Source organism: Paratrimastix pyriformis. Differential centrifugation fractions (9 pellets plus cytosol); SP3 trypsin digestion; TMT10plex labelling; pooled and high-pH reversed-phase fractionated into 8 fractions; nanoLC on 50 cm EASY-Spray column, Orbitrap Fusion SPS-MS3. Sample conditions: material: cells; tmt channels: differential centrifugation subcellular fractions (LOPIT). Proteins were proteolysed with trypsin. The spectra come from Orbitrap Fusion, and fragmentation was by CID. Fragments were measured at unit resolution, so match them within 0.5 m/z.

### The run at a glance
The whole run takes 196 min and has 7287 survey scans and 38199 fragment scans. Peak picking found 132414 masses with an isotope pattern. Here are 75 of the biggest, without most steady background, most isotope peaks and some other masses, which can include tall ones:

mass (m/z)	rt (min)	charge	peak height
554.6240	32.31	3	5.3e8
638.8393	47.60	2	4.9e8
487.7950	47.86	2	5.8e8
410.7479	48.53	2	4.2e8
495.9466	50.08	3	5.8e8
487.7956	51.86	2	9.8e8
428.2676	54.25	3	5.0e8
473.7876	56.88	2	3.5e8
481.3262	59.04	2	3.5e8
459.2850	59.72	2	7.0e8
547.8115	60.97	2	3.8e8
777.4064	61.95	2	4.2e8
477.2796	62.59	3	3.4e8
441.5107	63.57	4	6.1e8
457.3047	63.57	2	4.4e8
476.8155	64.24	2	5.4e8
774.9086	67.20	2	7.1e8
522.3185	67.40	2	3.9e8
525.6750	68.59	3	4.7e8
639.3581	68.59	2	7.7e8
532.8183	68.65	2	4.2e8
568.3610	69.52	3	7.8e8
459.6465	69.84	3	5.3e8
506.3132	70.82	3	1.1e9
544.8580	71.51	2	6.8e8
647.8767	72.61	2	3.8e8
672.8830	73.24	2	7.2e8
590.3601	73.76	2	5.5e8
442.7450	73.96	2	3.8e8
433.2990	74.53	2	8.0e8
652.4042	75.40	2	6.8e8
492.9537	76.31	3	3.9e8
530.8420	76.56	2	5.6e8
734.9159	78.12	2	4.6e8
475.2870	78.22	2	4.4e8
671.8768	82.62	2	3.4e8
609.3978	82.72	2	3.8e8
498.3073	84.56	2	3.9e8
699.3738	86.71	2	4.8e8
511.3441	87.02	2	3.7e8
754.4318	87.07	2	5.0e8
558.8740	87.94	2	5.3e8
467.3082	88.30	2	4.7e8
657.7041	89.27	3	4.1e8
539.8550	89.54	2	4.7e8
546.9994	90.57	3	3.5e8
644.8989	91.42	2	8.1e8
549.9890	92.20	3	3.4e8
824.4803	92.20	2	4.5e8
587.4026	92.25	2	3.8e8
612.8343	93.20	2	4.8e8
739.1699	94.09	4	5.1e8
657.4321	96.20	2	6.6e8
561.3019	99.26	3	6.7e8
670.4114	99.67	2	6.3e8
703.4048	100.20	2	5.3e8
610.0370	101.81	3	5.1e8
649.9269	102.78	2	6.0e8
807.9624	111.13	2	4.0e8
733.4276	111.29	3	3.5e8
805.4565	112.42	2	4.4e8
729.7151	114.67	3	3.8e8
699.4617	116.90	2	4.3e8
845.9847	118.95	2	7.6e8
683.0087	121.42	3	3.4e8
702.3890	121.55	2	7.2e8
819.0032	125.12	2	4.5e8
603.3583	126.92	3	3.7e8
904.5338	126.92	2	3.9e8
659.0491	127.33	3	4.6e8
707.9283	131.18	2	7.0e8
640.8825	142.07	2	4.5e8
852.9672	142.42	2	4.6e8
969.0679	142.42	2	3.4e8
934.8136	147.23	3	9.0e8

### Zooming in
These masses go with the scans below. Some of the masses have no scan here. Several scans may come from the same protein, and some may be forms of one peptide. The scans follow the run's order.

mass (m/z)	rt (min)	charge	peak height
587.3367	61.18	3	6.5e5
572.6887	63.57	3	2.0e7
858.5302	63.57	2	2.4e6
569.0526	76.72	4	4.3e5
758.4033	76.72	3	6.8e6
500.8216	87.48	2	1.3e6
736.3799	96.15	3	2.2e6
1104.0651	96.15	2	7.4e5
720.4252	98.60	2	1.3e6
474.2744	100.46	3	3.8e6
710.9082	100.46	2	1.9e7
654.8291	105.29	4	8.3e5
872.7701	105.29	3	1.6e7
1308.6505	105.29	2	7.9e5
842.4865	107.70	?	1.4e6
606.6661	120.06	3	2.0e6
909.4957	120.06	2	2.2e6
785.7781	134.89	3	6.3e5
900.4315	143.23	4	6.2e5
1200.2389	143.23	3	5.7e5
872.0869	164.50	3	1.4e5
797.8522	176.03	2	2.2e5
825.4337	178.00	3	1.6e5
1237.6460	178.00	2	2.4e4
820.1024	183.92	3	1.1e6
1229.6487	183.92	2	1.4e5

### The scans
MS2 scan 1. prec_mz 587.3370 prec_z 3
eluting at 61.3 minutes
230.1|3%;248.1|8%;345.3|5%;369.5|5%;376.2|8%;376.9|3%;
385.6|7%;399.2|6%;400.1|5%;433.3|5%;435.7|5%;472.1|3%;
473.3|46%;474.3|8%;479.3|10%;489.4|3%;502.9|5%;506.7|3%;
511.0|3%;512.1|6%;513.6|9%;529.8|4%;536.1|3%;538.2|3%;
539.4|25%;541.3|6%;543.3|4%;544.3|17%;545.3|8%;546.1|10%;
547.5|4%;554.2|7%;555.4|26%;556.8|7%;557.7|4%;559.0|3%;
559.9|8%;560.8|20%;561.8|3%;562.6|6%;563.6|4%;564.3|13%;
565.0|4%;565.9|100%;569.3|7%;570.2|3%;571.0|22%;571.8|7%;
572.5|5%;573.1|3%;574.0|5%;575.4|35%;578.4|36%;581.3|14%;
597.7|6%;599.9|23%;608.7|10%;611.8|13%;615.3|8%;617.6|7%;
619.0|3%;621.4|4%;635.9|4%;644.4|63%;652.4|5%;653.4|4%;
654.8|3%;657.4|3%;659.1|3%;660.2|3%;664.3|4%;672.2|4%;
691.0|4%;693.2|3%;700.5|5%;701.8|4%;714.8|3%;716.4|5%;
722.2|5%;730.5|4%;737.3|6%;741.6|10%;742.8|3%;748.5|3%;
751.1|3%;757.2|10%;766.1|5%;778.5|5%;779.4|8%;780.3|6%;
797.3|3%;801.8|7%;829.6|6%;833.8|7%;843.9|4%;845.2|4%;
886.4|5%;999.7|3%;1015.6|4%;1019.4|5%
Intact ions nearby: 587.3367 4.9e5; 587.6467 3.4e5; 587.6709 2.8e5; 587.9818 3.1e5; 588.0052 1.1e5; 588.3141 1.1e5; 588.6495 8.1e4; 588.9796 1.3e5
Candidate peptides:
1. [TMT6plex]-LAEQQASSTAAPK[TMT6plex] [probable, 90%]
Assigned peaks:
376.2 y1
473.3 y2
474.3 y2 isotope
479.3 b7²⁺
513.6 b8-H2O²⁺
543.3 b3
544.3 y3
564.3 b9-H2O²⁺
581.3 precursor-H2O³⁺
599.9 b10-H2O²⁺
608.7 b10²⁺
615.3 y4
644.4 b11²⁺
716.4 y5

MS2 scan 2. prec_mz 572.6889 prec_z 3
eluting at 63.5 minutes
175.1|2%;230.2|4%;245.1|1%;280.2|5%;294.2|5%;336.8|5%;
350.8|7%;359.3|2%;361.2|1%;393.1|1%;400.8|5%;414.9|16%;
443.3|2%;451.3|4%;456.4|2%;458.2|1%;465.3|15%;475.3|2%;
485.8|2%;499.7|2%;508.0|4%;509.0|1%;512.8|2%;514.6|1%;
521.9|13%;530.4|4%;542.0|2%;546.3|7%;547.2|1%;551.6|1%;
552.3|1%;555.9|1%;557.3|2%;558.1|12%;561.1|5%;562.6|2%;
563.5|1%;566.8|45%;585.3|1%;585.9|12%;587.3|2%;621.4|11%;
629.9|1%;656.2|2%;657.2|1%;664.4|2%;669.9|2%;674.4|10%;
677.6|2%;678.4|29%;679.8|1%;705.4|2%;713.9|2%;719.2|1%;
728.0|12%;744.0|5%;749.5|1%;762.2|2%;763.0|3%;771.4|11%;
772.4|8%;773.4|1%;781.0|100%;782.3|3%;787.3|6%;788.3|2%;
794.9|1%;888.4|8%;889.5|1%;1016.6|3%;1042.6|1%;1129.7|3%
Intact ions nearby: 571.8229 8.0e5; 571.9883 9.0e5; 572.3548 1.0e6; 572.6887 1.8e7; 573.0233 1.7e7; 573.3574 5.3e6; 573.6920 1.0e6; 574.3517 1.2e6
Candidate peptides:
1. [TMT6plex]-K[TMT6plex]LQTLQANVSR [secure, 99%]
Assigned peaks:
175.1 y1
294.2 b1²⁺
350.8 b2²⁺
414.9 b3²⁺
465.3 b4²⁺
499.7 y9-H2O²⁺
521.9 b5²⁺
546.3 y5
547.2 y5 isotope
566.8 precursor-H2O³⁺
585.9 b6²⁺
587.3 b1
621.4 b7²⁺
674.4 y6
678.4 b8²⁺
728.0 b9²⁺
771.4 b10²⁺
787.3 y7
788.3 y7 isotope
888.4 y8
889.5 y8 isotope
1016.6 y9
1129.7 y10

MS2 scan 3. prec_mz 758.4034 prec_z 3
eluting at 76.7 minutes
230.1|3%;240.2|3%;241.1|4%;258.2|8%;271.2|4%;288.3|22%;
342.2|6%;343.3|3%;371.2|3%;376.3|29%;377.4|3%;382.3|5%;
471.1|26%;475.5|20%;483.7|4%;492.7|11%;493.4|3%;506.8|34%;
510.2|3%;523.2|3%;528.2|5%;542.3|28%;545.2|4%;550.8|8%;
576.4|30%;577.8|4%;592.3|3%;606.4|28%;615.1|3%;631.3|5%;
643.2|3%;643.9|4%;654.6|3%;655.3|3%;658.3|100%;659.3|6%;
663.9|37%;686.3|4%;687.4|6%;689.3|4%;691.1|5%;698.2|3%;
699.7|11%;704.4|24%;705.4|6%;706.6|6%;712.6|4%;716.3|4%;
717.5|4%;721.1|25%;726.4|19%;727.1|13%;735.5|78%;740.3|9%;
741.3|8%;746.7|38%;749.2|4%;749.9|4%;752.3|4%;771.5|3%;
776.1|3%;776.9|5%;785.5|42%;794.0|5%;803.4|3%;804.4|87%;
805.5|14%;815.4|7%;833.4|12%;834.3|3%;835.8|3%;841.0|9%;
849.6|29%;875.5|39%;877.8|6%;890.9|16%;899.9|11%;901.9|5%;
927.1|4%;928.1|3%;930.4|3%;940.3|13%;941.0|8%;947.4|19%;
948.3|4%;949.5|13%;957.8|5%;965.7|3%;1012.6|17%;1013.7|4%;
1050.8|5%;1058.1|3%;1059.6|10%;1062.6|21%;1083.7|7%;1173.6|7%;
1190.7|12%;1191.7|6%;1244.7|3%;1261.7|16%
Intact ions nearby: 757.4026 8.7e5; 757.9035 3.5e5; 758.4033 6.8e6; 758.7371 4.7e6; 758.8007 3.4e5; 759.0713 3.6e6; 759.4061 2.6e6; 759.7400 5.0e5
Candidate peptides:
1. [TMT6plex]-LQAFDAHAQDNEQTVK[TMT6plex] [secure, 99%]
Assigned peaks:
376.3 y1
377.4 y1 isotope
471.1 b2
475.5 y2
506.8 b7²⁺
542.3 b3 or b8²⁺
576.4 y3
606.4 b9²⁺
631.3 y9²⁺
663.9 b10²⁺
704.4 y4
705.4 y4 isotope
721.1 b11²⁺
726.4 y11-H2O²⁺
735.5 y11²⁺
785.5 b12²⁺
804.4 b5
805.5 b5 isotope
833.4 y5
834.3 y5 isotope
849.6 b13²⁺
875.5 b6
890.9 b14-H2O²⁺
899.9 b14²⁺
901.9 y14²⁺
947.4 y6
948.3 y6 isotope
949.5 b15²⁺
1012.6 b7
1013.7 b7 isotope
1062.6 y7
1083.7 b8
1190.7 y8
1191.7 y8 isotope
1261.7 y9

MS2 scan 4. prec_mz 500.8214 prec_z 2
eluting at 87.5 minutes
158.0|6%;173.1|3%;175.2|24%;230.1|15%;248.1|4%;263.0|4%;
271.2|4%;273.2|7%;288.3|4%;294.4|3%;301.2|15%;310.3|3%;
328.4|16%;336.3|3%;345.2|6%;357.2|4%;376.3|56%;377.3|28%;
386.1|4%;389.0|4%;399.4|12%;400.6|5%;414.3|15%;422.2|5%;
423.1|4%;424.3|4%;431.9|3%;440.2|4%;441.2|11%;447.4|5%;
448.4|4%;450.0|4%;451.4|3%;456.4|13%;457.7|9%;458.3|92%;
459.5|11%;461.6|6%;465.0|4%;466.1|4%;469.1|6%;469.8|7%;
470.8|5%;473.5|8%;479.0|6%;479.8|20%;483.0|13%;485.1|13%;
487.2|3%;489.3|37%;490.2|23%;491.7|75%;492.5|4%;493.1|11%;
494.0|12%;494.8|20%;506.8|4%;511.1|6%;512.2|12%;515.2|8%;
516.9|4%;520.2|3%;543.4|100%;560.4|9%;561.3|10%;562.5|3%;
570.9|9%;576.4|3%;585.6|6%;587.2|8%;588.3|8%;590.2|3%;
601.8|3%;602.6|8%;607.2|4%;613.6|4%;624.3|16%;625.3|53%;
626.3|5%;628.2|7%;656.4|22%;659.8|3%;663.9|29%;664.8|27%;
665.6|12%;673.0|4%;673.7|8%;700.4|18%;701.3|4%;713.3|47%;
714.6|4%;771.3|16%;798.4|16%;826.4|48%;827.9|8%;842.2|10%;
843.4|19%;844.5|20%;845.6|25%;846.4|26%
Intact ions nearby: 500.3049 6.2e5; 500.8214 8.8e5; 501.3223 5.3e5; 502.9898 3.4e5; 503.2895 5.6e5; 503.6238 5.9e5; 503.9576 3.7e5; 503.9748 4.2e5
Candidate peptides:
1. [TMT6plex]-ALELGLR [secure, 99%]
Assigned peaks:
175.2 y1
271.2 y2-NH3
273.2 a1
288.3 y2
301.2 b1
345.2 y3
414.3 b2
458.3 y4
459.5 y4 isotope
491.7 precursor-H2O²⁺
543.4 b3
587.2 y5
656.4 b4
700.4 y6
701.3 y6 isotope
713.3 b5
826.4 b6

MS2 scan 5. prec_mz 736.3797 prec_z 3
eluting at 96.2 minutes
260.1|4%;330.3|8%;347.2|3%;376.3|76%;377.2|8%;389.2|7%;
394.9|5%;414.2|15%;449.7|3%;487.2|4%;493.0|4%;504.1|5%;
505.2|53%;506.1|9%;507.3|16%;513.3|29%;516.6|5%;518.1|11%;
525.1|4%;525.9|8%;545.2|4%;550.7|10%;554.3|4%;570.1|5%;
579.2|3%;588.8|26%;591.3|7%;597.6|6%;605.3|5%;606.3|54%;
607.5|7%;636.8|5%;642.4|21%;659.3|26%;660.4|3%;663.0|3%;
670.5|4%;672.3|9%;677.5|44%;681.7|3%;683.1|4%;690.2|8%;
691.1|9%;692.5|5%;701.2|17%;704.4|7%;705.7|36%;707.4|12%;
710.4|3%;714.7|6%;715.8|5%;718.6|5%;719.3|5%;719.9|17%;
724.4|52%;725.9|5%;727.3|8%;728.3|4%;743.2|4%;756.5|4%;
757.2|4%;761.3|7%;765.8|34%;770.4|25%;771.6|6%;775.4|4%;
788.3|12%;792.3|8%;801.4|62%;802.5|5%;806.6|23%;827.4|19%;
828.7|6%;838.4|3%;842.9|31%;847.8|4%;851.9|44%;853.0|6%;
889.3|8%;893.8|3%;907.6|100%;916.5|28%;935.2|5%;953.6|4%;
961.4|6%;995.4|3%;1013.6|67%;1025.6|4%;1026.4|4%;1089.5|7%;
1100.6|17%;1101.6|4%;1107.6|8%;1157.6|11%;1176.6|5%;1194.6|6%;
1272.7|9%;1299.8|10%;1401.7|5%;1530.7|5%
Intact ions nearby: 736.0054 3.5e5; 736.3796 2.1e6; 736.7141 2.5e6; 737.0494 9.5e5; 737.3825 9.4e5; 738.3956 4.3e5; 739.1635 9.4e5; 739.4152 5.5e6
Candidate peptides:
1. [TMT6plex]-LAVEQGWSGDEEATEK[TMT6plex] [secure, 99%]
Assigned peaks:
376.3 y1
377.2 y1 isotope
414.2 b2
487.2 y2-H2O
505.2 y2
506.1 y2 isotope
507.3 b7²⁺
513.3 b3
525.9 y7²⁺
550.7 b8²⁺
554.3 y8²⁺
588.8 y9-H2O²⁺
606.3 y3
636.8 b10²⁺
642.4 b4
659.3 y4-H2O
677.5 y4
691.1 y10²⁺
701.2 b11²⁺
719.3 y11²⁺
765.8 b12²⁺
770.4 b5
771.6 b5 isotope
788.3 y5-H2O
801.4 b13²⁺
806.6 y5
827.4 b6
842.9 b14-H2O²⁺
847.8 y13²⁺
851.9 b14²⁺
907.6 b15-H2O²⁺
916.5 b15²⁺
1013.6 b7
1100.6 b8
1101.6 b8 isotope
1107.6 y8
1157.6 b9
1194.6 y9
1272.7 b10
1401.7 b11
1530.7 b12

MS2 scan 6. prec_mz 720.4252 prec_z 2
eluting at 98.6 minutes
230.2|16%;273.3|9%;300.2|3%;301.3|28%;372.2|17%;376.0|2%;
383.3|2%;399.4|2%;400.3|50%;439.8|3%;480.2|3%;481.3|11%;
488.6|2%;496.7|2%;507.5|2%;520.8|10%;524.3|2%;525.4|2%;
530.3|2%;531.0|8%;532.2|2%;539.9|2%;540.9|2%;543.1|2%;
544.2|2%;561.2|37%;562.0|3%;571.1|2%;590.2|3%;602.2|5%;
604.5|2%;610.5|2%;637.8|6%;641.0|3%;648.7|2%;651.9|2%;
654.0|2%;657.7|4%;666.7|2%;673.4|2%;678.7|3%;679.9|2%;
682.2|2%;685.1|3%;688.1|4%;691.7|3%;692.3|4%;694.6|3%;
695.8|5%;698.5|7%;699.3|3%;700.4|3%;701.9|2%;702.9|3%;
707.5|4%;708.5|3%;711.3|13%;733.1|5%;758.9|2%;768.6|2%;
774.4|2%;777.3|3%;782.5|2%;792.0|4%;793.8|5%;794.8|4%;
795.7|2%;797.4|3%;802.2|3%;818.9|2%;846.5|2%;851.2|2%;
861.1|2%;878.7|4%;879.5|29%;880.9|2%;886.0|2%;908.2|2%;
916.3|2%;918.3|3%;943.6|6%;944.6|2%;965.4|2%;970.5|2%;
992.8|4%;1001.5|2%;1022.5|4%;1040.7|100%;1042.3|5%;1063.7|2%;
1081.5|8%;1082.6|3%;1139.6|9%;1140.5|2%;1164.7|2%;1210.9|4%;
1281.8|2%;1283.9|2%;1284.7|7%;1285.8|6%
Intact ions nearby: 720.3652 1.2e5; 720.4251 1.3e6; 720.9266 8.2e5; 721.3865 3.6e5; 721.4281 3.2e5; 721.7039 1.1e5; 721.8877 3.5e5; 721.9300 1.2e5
Candidate peptides:
1. [TMT6plex]-AVPPLGDLATTR [secure, 99%]
Assigned peaks:
273.3 a1
301.3 b1
372.2 a2
400.3 b2
520.8 y10²⁺
561.2 y5
707.5 b5
711.3 precursor-H2O²⁺
846.5 y8
879.5 b7
943.6 y9
944.6 y9 isotope
1022.5 y10-H2O
1040.7 y10
1063.7 b9
1139.6 y11
1140.5 y11 isotope
1164.7 b10

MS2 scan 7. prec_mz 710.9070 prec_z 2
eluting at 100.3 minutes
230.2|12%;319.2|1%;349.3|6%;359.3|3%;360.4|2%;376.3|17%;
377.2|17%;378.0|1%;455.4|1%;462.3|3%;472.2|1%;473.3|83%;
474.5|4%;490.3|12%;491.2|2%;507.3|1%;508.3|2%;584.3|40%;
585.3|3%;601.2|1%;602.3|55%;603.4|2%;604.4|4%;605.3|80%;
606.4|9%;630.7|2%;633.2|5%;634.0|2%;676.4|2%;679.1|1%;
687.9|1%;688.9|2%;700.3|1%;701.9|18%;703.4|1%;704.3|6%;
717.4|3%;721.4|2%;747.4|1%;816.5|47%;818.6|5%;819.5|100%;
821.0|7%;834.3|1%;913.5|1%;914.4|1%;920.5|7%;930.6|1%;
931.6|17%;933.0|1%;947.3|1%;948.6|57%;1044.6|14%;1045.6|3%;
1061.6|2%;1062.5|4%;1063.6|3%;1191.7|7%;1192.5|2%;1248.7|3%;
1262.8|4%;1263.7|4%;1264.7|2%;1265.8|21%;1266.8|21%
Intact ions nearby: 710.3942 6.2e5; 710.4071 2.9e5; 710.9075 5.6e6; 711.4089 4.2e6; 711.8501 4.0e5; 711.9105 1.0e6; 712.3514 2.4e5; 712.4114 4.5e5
Candidate peptides:
1. [TMT6plex]-FLDVDEPK[TMT6plex] [secure, 99%]
Assigned peaks:
349.3 a1
376.3 y1
377.2 b1
378.0 b1 isotope
462.3 a2
473.3 y2
474.5 y2 isotope
490.3 b2
491.2 b2 isotope
602.3 y3
603.4 y3 isotope
605.3 b3
606.4 b3 isotope
701.9 precursor-H2O²⁺
704.3 b4
717.4 y4
816.5 y5
819.5 b5
920.5 a6
931.6 y6
948.6 b6
1044.6 y7
1045.6 b7

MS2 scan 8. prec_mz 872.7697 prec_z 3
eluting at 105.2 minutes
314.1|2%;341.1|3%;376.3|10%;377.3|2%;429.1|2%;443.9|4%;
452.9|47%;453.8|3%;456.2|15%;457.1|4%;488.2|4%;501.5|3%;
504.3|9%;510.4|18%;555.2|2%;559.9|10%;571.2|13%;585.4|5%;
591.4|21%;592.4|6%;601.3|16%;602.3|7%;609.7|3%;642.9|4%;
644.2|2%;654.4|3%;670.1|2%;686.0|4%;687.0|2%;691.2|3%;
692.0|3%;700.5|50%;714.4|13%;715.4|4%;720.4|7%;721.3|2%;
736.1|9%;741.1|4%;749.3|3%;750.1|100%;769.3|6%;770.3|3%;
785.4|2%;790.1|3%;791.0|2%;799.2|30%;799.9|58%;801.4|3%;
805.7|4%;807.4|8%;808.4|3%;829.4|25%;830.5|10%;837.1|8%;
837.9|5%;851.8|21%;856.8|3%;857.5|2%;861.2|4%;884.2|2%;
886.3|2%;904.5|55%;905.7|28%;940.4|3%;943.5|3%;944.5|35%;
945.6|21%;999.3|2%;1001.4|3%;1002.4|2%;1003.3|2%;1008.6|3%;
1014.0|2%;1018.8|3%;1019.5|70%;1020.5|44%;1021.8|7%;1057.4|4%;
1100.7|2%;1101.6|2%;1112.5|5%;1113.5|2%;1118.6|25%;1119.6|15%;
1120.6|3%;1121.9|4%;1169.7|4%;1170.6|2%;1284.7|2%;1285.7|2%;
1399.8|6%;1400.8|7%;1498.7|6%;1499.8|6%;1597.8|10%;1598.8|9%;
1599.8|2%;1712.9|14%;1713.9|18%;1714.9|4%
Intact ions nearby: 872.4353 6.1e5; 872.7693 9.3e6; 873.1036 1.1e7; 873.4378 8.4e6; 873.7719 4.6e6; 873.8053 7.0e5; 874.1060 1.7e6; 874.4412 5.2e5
Candidate peptides:
1. [TMT6plex]-EEILDDPQDDVVDPSESQK[TMT6plex] [secure, 99%]
Assigned peaks:
376.3 y1
377.3 y1 isotope
452.9 y6²⁺
488.2 b2
504.3 y2
510.4 y7²⁺
559.9 y8²⁺
591.4 y3
592.4 y3 isotope
601.3 b3
602.3 b3 isotope
642.9 b9²⁺
700.5 b10²⁺
714.4 b4
720.4 y4
721.3 y4 isotope
750.1 b11²⁺
799.2 b12²⁺
807.4 y5
808.4 y5 isotope
829.4 b5
830.5 b5 isotope
837.1 y13²⁺
904.5 y6
944.5 b6
945.6 b6 isotope
1001.4 y7-H2O
1008.6 y16²⁺
1019.5 y7
1020.5 y7 isotope
1118.6 y8
1119.6 y8 isotope
1169.7 b8
1170.6 b8 isotope
1284.7 b9
1399.8 b10
1498.7 b11
1499.8 b11 isotope
1597.8 b12
1598.8 b12 isotope
1712.9 b13
1713.9 b13 isotope

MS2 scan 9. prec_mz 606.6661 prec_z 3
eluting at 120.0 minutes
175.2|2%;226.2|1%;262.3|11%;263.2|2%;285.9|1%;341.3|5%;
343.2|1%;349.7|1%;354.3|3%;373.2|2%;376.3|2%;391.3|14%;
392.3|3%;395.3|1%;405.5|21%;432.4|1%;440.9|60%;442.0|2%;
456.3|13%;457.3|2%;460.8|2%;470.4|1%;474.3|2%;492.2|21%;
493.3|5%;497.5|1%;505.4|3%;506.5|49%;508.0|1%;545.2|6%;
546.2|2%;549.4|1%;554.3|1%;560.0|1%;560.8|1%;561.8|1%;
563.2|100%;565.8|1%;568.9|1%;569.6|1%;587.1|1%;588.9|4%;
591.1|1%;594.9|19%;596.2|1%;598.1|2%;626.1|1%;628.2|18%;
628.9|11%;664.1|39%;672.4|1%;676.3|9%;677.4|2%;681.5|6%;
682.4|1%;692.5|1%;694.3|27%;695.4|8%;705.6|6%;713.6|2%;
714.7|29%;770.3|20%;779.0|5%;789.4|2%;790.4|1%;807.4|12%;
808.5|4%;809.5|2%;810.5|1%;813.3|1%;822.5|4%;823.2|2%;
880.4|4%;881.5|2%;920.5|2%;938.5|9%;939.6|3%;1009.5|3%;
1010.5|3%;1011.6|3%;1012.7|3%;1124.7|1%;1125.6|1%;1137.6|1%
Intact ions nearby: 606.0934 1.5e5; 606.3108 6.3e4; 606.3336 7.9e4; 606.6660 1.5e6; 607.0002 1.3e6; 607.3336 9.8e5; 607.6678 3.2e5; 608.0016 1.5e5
Candidate peptides:
1. [TMT6plex]-LIPQQAMLMATESR [secure, 99%]
Assigned peaks:
262.3 y2
391.3 y3
392.3 y3 isotope
405.5 b5²⁺
440.9 b6²⁺
456.3 b2
457.3 b2 isotope
492.2 y4
493.3 y4 isotope
505.4 y9²⁺
506.5 b7²⁺
545.2 y5-H2O
546.2 y5-H2O isotope
563.2 y5 or b8²⁺
628.2 b9²⁺
664.1 b10²⁺
676.3 y6-H2O
677.4 y6-H2O isotope
681.5 b4
682.4 b4 isotope
694.3 y6
695.4 y6 isotope
705.6 b11-H2O²⁺
714.7 b11²⁺
779.0 b12²⁺
789.4 y7-H2O
790.4 y7-H2O isotope
807.4 y7
808.5 y7 isotope
822.5 b13²⁺
880.4 b6
881.5 b6 isotope
920.5 y8-H2O
938.5 y8
939.6 y8 isotope
1009.5 y9
1010.5 y9 isotope
1011.6 b7

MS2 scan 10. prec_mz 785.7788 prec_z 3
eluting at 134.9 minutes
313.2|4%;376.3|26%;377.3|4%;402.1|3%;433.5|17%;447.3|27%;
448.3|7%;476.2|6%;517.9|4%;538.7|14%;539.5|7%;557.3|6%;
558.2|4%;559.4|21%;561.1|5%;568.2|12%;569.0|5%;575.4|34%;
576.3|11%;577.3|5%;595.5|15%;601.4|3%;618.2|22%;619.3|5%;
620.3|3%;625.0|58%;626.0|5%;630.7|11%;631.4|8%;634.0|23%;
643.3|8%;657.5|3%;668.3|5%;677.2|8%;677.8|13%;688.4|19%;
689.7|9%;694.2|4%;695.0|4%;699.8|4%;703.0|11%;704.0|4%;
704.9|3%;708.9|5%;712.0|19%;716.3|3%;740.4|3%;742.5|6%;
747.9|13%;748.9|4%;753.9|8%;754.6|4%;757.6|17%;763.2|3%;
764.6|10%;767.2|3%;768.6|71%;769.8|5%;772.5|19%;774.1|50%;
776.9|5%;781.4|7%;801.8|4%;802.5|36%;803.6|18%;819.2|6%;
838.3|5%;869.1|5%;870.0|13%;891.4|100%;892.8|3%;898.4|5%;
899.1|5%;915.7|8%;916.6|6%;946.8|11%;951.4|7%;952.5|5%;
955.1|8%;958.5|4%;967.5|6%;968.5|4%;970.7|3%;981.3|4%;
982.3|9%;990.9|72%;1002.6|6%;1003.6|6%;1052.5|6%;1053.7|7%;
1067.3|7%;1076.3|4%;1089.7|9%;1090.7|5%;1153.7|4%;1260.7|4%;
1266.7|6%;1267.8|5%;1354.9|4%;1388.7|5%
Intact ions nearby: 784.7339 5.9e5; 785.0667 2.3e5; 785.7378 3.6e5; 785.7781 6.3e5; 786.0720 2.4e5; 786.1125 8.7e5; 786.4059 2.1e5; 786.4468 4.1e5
Candidate peptides:
1. [TMT6plex]-GDYTTALTTLSSINIQAK[TMT6plex] [secure, 99%]
Assigned peaks:
376.3 y1
377.3 y1 isotope
402.1 b2
447.3 y2
448.3 y2 isotope
568.2 b9-H2O²⁺
575.4 y3
576.3 y3 isotope
625.0 b10-H2O²⁺
634.0 b10²⁺
677.8 b11²⁺
688.4 y4
703.0 y11²⁺
712.0 b12-H2O²⁺
768.6 b13-H2O²⁺
802.5 y5
803.6 y5 isotope
838.3 b6
891.4 b15²⁺
915.7 y6
916.6 y6 isotope
955.1 b16²⁺
990.9 b17²⁺
1002.6 y7
1052.5 b8
1089.7 y8
1090.7 y8 isotope
1153.7 b9
1266.7 b10
1267.8 b10 isotope

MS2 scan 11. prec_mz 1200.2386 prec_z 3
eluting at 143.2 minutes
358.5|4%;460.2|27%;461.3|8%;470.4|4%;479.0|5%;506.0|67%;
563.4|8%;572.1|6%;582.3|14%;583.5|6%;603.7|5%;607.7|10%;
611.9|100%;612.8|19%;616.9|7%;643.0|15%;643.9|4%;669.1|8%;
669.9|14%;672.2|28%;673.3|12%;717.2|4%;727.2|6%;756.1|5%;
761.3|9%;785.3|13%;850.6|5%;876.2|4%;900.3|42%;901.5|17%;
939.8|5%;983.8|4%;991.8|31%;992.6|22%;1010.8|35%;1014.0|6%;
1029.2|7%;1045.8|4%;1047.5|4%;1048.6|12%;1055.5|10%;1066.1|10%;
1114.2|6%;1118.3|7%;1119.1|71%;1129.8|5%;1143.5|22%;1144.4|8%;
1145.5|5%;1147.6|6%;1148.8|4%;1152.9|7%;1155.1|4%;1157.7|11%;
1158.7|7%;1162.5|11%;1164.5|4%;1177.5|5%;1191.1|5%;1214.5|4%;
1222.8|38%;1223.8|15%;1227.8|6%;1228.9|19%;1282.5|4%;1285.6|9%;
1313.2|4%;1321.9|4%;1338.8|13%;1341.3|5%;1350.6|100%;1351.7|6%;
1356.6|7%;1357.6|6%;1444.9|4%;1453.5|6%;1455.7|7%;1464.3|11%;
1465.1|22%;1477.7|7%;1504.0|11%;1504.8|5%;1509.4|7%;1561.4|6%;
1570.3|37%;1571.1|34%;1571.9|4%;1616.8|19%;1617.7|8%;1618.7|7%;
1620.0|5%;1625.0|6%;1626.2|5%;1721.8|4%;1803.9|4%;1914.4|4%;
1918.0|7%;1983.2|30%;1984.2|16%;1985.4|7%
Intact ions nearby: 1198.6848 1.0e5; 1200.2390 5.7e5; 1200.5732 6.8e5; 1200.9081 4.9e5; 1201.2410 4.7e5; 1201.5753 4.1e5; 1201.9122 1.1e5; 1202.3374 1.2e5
Candidate peptides:
1. [TMT6plex]-DDPDLN[Deamidated]GADAAAFLPNFGDDDPDAK[TMT6plex]PFYR [secure, 98%]
Assigned peaks:
460.2 b2
461.3 b2 isotope
506.0 y6²⁺
582.3 y4
583.5 y4 isotope
607.7 b10²⁺
611.9 y8²⁺
672.2 b4
673.3 b4 isotope
785.3 b5
900.3 b6
901.5 b6 isotope
991.8 y15²⁺
1010.8 y6
1048.6 y16²⁺
1143.5 b9
1144.4 b9 isotope
1157.7 y18²⁺
1214.5 b10
1222.8 y8
1223.8 y8 isotope
1228.9 y20²⁺ or b22-H2O²⁺
1285.6 b11
1338.8 b12-H2O
1350.6 y23²⁺
1356.6 b12
1357.6 b12 isotope
1464.3 y25²⁺
1509.4 b25²⁺
1570.3 y27²⁺
1616.8 b14
1617.7 b14 isotope
1625.0 y12
1983.2 y15
1984.2 y15 isotope

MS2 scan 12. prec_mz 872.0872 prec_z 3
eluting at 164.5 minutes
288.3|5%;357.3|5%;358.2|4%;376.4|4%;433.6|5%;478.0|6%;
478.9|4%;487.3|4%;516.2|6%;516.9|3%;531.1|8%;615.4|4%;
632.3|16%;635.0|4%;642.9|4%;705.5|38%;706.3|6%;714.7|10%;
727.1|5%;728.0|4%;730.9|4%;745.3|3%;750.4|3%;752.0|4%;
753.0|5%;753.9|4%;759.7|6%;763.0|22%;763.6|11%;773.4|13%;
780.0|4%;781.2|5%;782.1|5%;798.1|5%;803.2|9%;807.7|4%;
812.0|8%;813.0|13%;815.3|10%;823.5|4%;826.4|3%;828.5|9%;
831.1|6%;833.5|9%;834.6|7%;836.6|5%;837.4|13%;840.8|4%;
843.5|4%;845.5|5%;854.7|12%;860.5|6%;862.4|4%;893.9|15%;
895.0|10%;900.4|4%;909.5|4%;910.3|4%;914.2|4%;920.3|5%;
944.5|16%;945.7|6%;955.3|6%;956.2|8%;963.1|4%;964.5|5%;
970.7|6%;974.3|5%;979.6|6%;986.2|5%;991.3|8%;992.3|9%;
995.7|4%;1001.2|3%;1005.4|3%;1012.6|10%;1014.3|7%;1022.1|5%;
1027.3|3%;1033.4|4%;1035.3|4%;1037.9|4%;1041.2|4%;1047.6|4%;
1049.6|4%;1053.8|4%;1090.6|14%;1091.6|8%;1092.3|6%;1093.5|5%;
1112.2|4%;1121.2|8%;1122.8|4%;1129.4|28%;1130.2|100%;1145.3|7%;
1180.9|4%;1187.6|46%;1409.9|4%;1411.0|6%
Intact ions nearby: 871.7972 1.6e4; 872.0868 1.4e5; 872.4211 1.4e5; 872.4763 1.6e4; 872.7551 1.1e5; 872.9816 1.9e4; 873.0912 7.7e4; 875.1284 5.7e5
Candidate peptides:
1. [Acetyl]-AGADPSDATYVDPNWGPLLTENLR [secure, 98%]
Assigned peaks:
531.1 y4
632.3 y5
705.5 y12²⁺
745.3 y6
763.0 y13²⁺
828.5 b9
893.9 y15²⁺
944.5 y16²⁺
991.3 b10
992.3 b19²⁺
1012.6 y9
1090.6 b11
1091.6 b11 isotope
1129.4 y20²⁺

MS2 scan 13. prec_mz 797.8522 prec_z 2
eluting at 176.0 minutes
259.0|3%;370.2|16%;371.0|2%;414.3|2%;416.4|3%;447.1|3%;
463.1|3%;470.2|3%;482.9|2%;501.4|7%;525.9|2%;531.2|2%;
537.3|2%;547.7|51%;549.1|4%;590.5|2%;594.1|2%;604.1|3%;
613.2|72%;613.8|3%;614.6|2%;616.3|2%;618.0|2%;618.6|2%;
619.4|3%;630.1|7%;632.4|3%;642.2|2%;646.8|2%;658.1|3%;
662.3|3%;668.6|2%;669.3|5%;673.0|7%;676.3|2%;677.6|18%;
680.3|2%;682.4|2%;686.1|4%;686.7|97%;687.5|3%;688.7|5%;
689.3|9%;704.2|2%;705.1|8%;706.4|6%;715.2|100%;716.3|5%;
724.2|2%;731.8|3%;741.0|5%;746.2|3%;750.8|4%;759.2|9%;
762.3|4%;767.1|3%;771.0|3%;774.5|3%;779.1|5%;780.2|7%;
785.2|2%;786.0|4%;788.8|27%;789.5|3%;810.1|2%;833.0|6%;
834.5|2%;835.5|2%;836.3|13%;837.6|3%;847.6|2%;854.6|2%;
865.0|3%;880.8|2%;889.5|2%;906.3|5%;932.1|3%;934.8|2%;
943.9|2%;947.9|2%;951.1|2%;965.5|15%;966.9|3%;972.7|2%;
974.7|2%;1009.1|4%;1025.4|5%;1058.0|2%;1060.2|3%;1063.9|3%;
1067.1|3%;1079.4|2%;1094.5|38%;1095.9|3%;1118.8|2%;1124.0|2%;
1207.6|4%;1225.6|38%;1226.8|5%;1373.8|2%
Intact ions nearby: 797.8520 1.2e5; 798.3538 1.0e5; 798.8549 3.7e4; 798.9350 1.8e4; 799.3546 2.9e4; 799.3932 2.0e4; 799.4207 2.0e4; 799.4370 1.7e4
Candidate peptides:
1. [TMT6plex]-GDESAFEEMFGF [secure, 99%]
Assigned peaks:
259.0 a1
370.2 y3
371.0 y3 isotope
501.4 y4
630.1 y5
689.3 b5
759.2 y6
788.8 precursor-H2O²⁺
836.3 b6
906.3 y7
965.5 b7
1094.5 b8
1207.6 b9-H2O
1225.6 b9
1226.8 b9 isotope

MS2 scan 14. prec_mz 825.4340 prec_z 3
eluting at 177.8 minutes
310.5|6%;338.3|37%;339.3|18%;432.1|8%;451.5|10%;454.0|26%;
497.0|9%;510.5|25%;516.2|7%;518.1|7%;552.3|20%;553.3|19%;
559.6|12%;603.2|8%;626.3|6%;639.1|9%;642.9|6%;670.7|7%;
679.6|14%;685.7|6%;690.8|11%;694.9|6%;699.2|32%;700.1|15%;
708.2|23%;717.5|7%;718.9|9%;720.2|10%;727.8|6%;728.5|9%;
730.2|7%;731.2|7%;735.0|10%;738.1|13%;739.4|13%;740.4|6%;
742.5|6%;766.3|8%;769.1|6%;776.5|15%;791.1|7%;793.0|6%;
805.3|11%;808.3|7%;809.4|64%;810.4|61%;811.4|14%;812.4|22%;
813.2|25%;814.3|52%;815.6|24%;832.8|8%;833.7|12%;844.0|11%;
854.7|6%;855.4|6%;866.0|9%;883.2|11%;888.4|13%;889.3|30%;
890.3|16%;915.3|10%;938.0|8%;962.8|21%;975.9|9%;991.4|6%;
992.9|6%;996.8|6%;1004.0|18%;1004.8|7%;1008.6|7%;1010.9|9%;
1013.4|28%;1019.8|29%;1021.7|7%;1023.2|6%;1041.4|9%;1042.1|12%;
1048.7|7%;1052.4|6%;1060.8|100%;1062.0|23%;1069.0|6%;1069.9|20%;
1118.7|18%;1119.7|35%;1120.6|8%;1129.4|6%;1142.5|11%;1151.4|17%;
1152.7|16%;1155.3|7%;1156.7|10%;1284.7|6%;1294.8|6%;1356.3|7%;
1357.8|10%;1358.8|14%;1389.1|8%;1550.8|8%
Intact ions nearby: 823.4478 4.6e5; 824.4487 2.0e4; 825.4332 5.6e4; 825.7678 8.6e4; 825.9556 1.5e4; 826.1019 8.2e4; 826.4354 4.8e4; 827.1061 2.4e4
Candidate peptides:
1. [TMT6plex]-FDFVAPLVSNDDLLM[Oxidation]TLYR [secure, 99%]
Assigned peaks:
338.3 y2
451.5 y3
552.3 y4
626.3 y10-H2O²⁺
699.2 y5
700.1 y5 isotope
728.5 y12²⁺
809.4 b5
812.4 y6
833.7 y14²⁺
888.4 b14²⁺ or b6-H2O
1069.0 b17²⁺
1118.7 b8

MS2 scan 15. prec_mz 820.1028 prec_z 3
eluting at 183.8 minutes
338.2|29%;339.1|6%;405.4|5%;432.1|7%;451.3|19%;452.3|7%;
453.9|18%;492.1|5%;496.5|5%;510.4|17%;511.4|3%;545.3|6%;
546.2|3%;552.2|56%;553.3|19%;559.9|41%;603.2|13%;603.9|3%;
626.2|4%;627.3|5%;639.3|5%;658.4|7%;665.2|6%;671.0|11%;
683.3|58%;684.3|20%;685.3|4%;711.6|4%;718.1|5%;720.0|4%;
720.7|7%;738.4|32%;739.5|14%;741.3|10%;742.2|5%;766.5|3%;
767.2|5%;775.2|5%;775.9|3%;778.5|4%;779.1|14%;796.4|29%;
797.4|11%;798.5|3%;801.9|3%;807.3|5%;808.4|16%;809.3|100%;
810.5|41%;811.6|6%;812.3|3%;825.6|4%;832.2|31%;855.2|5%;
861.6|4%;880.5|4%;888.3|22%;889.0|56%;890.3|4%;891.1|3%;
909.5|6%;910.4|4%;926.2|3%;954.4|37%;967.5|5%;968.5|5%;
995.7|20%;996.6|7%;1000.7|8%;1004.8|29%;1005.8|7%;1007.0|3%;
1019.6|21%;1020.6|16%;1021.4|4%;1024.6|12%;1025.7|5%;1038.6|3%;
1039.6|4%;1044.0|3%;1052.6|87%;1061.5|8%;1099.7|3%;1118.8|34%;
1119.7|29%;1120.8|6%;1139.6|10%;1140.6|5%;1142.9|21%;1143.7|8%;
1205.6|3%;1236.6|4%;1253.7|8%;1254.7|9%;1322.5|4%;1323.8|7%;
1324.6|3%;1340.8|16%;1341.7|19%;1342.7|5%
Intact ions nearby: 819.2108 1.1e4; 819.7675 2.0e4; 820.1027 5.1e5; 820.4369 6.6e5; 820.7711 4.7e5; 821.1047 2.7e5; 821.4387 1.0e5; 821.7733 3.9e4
Compared with scan 14, the neutral mass is about 15.99 Da lighter. Recurring here: that scan's b5, b8, y2, y3 and y4. Shifted by that mass, divided by the ion's charge: that scan's b17²⁺ to 1061.5, y5 to 683.3, y6 to 796.4, y14²⁺ to 825.6.
Candidate peptides:
1. [TMT6plex]-FDFVAPLVSNDDLLMTLYR [secure, 99%]
Assigned peaks:
338.2 y2
451.3 y3
452.3 y3 isotope
453.9 b6²⁺
510.4 b7²⁺
552.2 y4
553.3 y4 isotope
559.9 b8²⁺
603.2 b9²⁺
627.3 y10²⁺
639.3 b3
671.0 y11²⁺
683.3 y5
684.3 y5 isotope
738.4 b4
739.5 b4 isotope
778.5 y6-H2O
796.4 y6
797.4 y6 isotope
809.3 b5
810.5 b5 isotope
825.6 y14²⁺
832.2 b13²⁺
909.5 y7
954.4 b15²⁺
995.7 b16-H2O²⁺
1004.8 b16²⁺
1019.6 b7
1020.6 b7 isotope
1024.6 y8
1025.7 y8 isotope
1061.5 b17²⁺
1118.8 b8
1119.7 b8 isotope
1139.6 y9
1140.6 y9 isotope
1142.9 b18²⁺
1205.6 b9
1253.7 y10
1340.8 y11

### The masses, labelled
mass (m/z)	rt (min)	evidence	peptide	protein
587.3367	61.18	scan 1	[TMT6plex]-LAEQQASSTAAPK[TMT6plex]	DnaJ subfamily C member 2 (A0ABQ8UIU4)
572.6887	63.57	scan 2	[TMT6plex]-K[TMT6plex]LQTLQANVSR	Eukaryotic translation initiation factor 3 subunit L (A0ABQ8UFM6)
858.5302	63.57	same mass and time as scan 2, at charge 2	[TMT6plex]-K[TMT6plex]LQTLQANVSR	Eukaryotic translation initiation factor 3 subunit L (A0ABQ8UFM6)
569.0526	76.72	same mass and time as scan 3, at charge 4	[TMT6plex]-LQAFDAHAQDNEQTVK[TMT6plex]	26S proteasome non-ATPase regulatory subunit 14 (A0ABQ8UG51)
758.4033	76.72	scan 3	[TMT6plex]-LQAFDAHAQDNEQTVK[TMT6plex]	26S proteasome non-ATPase regulatory subunit 14 (A0ABQ8UG51)
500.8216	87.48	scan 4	[TMT6plex]-ALELGLR	DnaJ subfamily C member 2 (A0ABQ8UIU4)
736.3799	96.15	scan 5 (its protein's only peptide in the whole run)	[TMT6plex]-LAVEQGWSGDEEATEK[TMT6plex]	Pre-rRNA-processing protein TSR2 homolog (A0ABQ8UM76) (rests on one peptide)
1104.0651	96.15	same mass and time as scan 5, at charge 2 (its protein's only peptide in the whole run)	[TMT6plex]-LAVEQGWSGDEEATEK[TMT6plex]	Pre-rRNA-processing protein TSR2 homolog (A0ABQ8UM76) (rests on one peptide)
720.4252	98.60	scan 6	[TMT6plex]-AVPPLGDLATTR	DnaJ subfamily C member 2 (A0ABQ8UIU4)
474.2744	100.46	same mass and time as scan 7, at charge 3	[TMT6plex]-FLDVDEPK[TMT6plex]	Eukaryotic translation initiation factor 3 subunit L (A0ABQ8UFM6)
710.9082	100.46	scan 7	[TMT6plex]-FLDVDEPK[TMT6plex]	Eukaryotic translation initiation factor 3 subunit L (A0ABQ8UFM6)
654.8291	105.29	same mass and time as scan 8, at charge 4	[TMT6plex]-EEILDDPQDDVVDPSESQK[TMT6plex]	Eukaryotic translation initiation factor 3 subunit L (A0ABQ8UFM6)
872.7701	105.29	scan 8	[TMT6plex]-EEILDDPQDDVVDPSESQK[TMT6plex]	Eukaryotic translation initiation factor 3 subunit L (A0ABQ8UFM6)
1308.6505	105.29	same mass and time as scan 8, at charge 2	[TMT6plex]-EEILDDPQDDVVDPSESQK[TMT6plex]	Eukaryotic translation initiation factor 3 subunit L (A0ABQ8UFM6)
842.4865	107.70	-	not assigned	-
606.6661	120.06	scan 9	[TMT6plex]-LIPQQAMLMATESR	26S proteasome non-ATPase regulatory subunit 14 (A0ABQ8UG51)
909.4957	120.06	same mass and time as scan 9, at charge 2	[TMT6plex]-LIPQQAMLMATESR	26S proteasome non-ATPase regulatory subunit 14 (A0ABQ8UG51)
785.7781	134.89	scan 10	[TMT6plex]-GDYTTALTTLSSINIQAK[TMT6plex]	Eukaryotic translation initiation factor 3 subunit L (A0ABQ8UFM6)
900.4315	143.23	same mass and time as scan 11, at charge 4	[TMT6plex]-DDPDLN[Deamidated]GADAAAFLPNFGDDDPDAK[TMT6plex]PFYR	DnaJ subfamily C member 2 (A0ABQ8UIU4)
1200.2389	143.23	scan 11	[TMT6plex]-DDPDLN[Deamidated]GADAAAFLPNFGDDDPDAK[TMT6plex]PFYR	DnaJ subfamily C member 2 (A0ABQ8UIU4)
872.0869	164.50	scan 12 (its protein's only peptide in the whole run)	[Acetyl]-AGADPSDATYVDPNWGPLLTENLR	MINDY deubiquitinase domain-containing protein (A0ABQ8U632) (rests on one peptide)
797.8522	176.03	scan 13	[TMT6plex]-GDESAFEEMFGF	Eukaryotic translation initiation factor 3 subunit L (A0ABQ8UFM6)
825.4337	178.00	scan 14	[TMT6plex]-FDFVAPLVSNDDLLM[Oxidation]TLYR	Eukaryotic translation initiation factor 3 subunit L (A0ABQ8UFM6)
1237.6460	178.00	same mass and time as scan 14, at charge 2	[TMT6plex]-FDFVAPLVSNDDLLM[Oxidation]TLYR	Eukaryotic translation initiation factor 3 subunit L (A0ABQ8UFM6)
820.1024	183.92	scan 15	[TMT6plex]-FDFVAPLVSNDDLLMTLYR	Eukaryotic translation initiation factor 3 subunit L (A0ABQ8UFM6)
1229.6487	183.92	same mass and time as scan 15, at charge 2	[TMT6plex]-FDFVAPLVSNDDLLMTLYR	Eukaryotic translation initiation factor 3 subunit L (A0ABQ8UFM6)

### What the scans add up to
- Scans 1, 4, 6 and 11: 4 peptides of DnaJ subfamily C member 2 (PAPYR_7162, A0ABQ8UIU4). These scans cover residues 82-110, 368-380, 584-595 and 1100-1106 of its 1146 residues.
- Scans 2, 7, 8, 10, 13, 14 and 15: 6 peptides of Eukaryotic translation initiation factor 3 subunit L (PAPYR_6321, A0ABQ8UFM6). These scans cover residues 5-23, 68-86, 234-251, 348-359, 422-429 and 495-505 of its 535 residues.
- Scans 3 and 9: 2 peptides of 26S proteasome non-ATPase regulatory subunit 14 (PAPYR_7164, A0ABQ8UG51). These scans cover residues 337-350 and 406-421 of its 488 residues.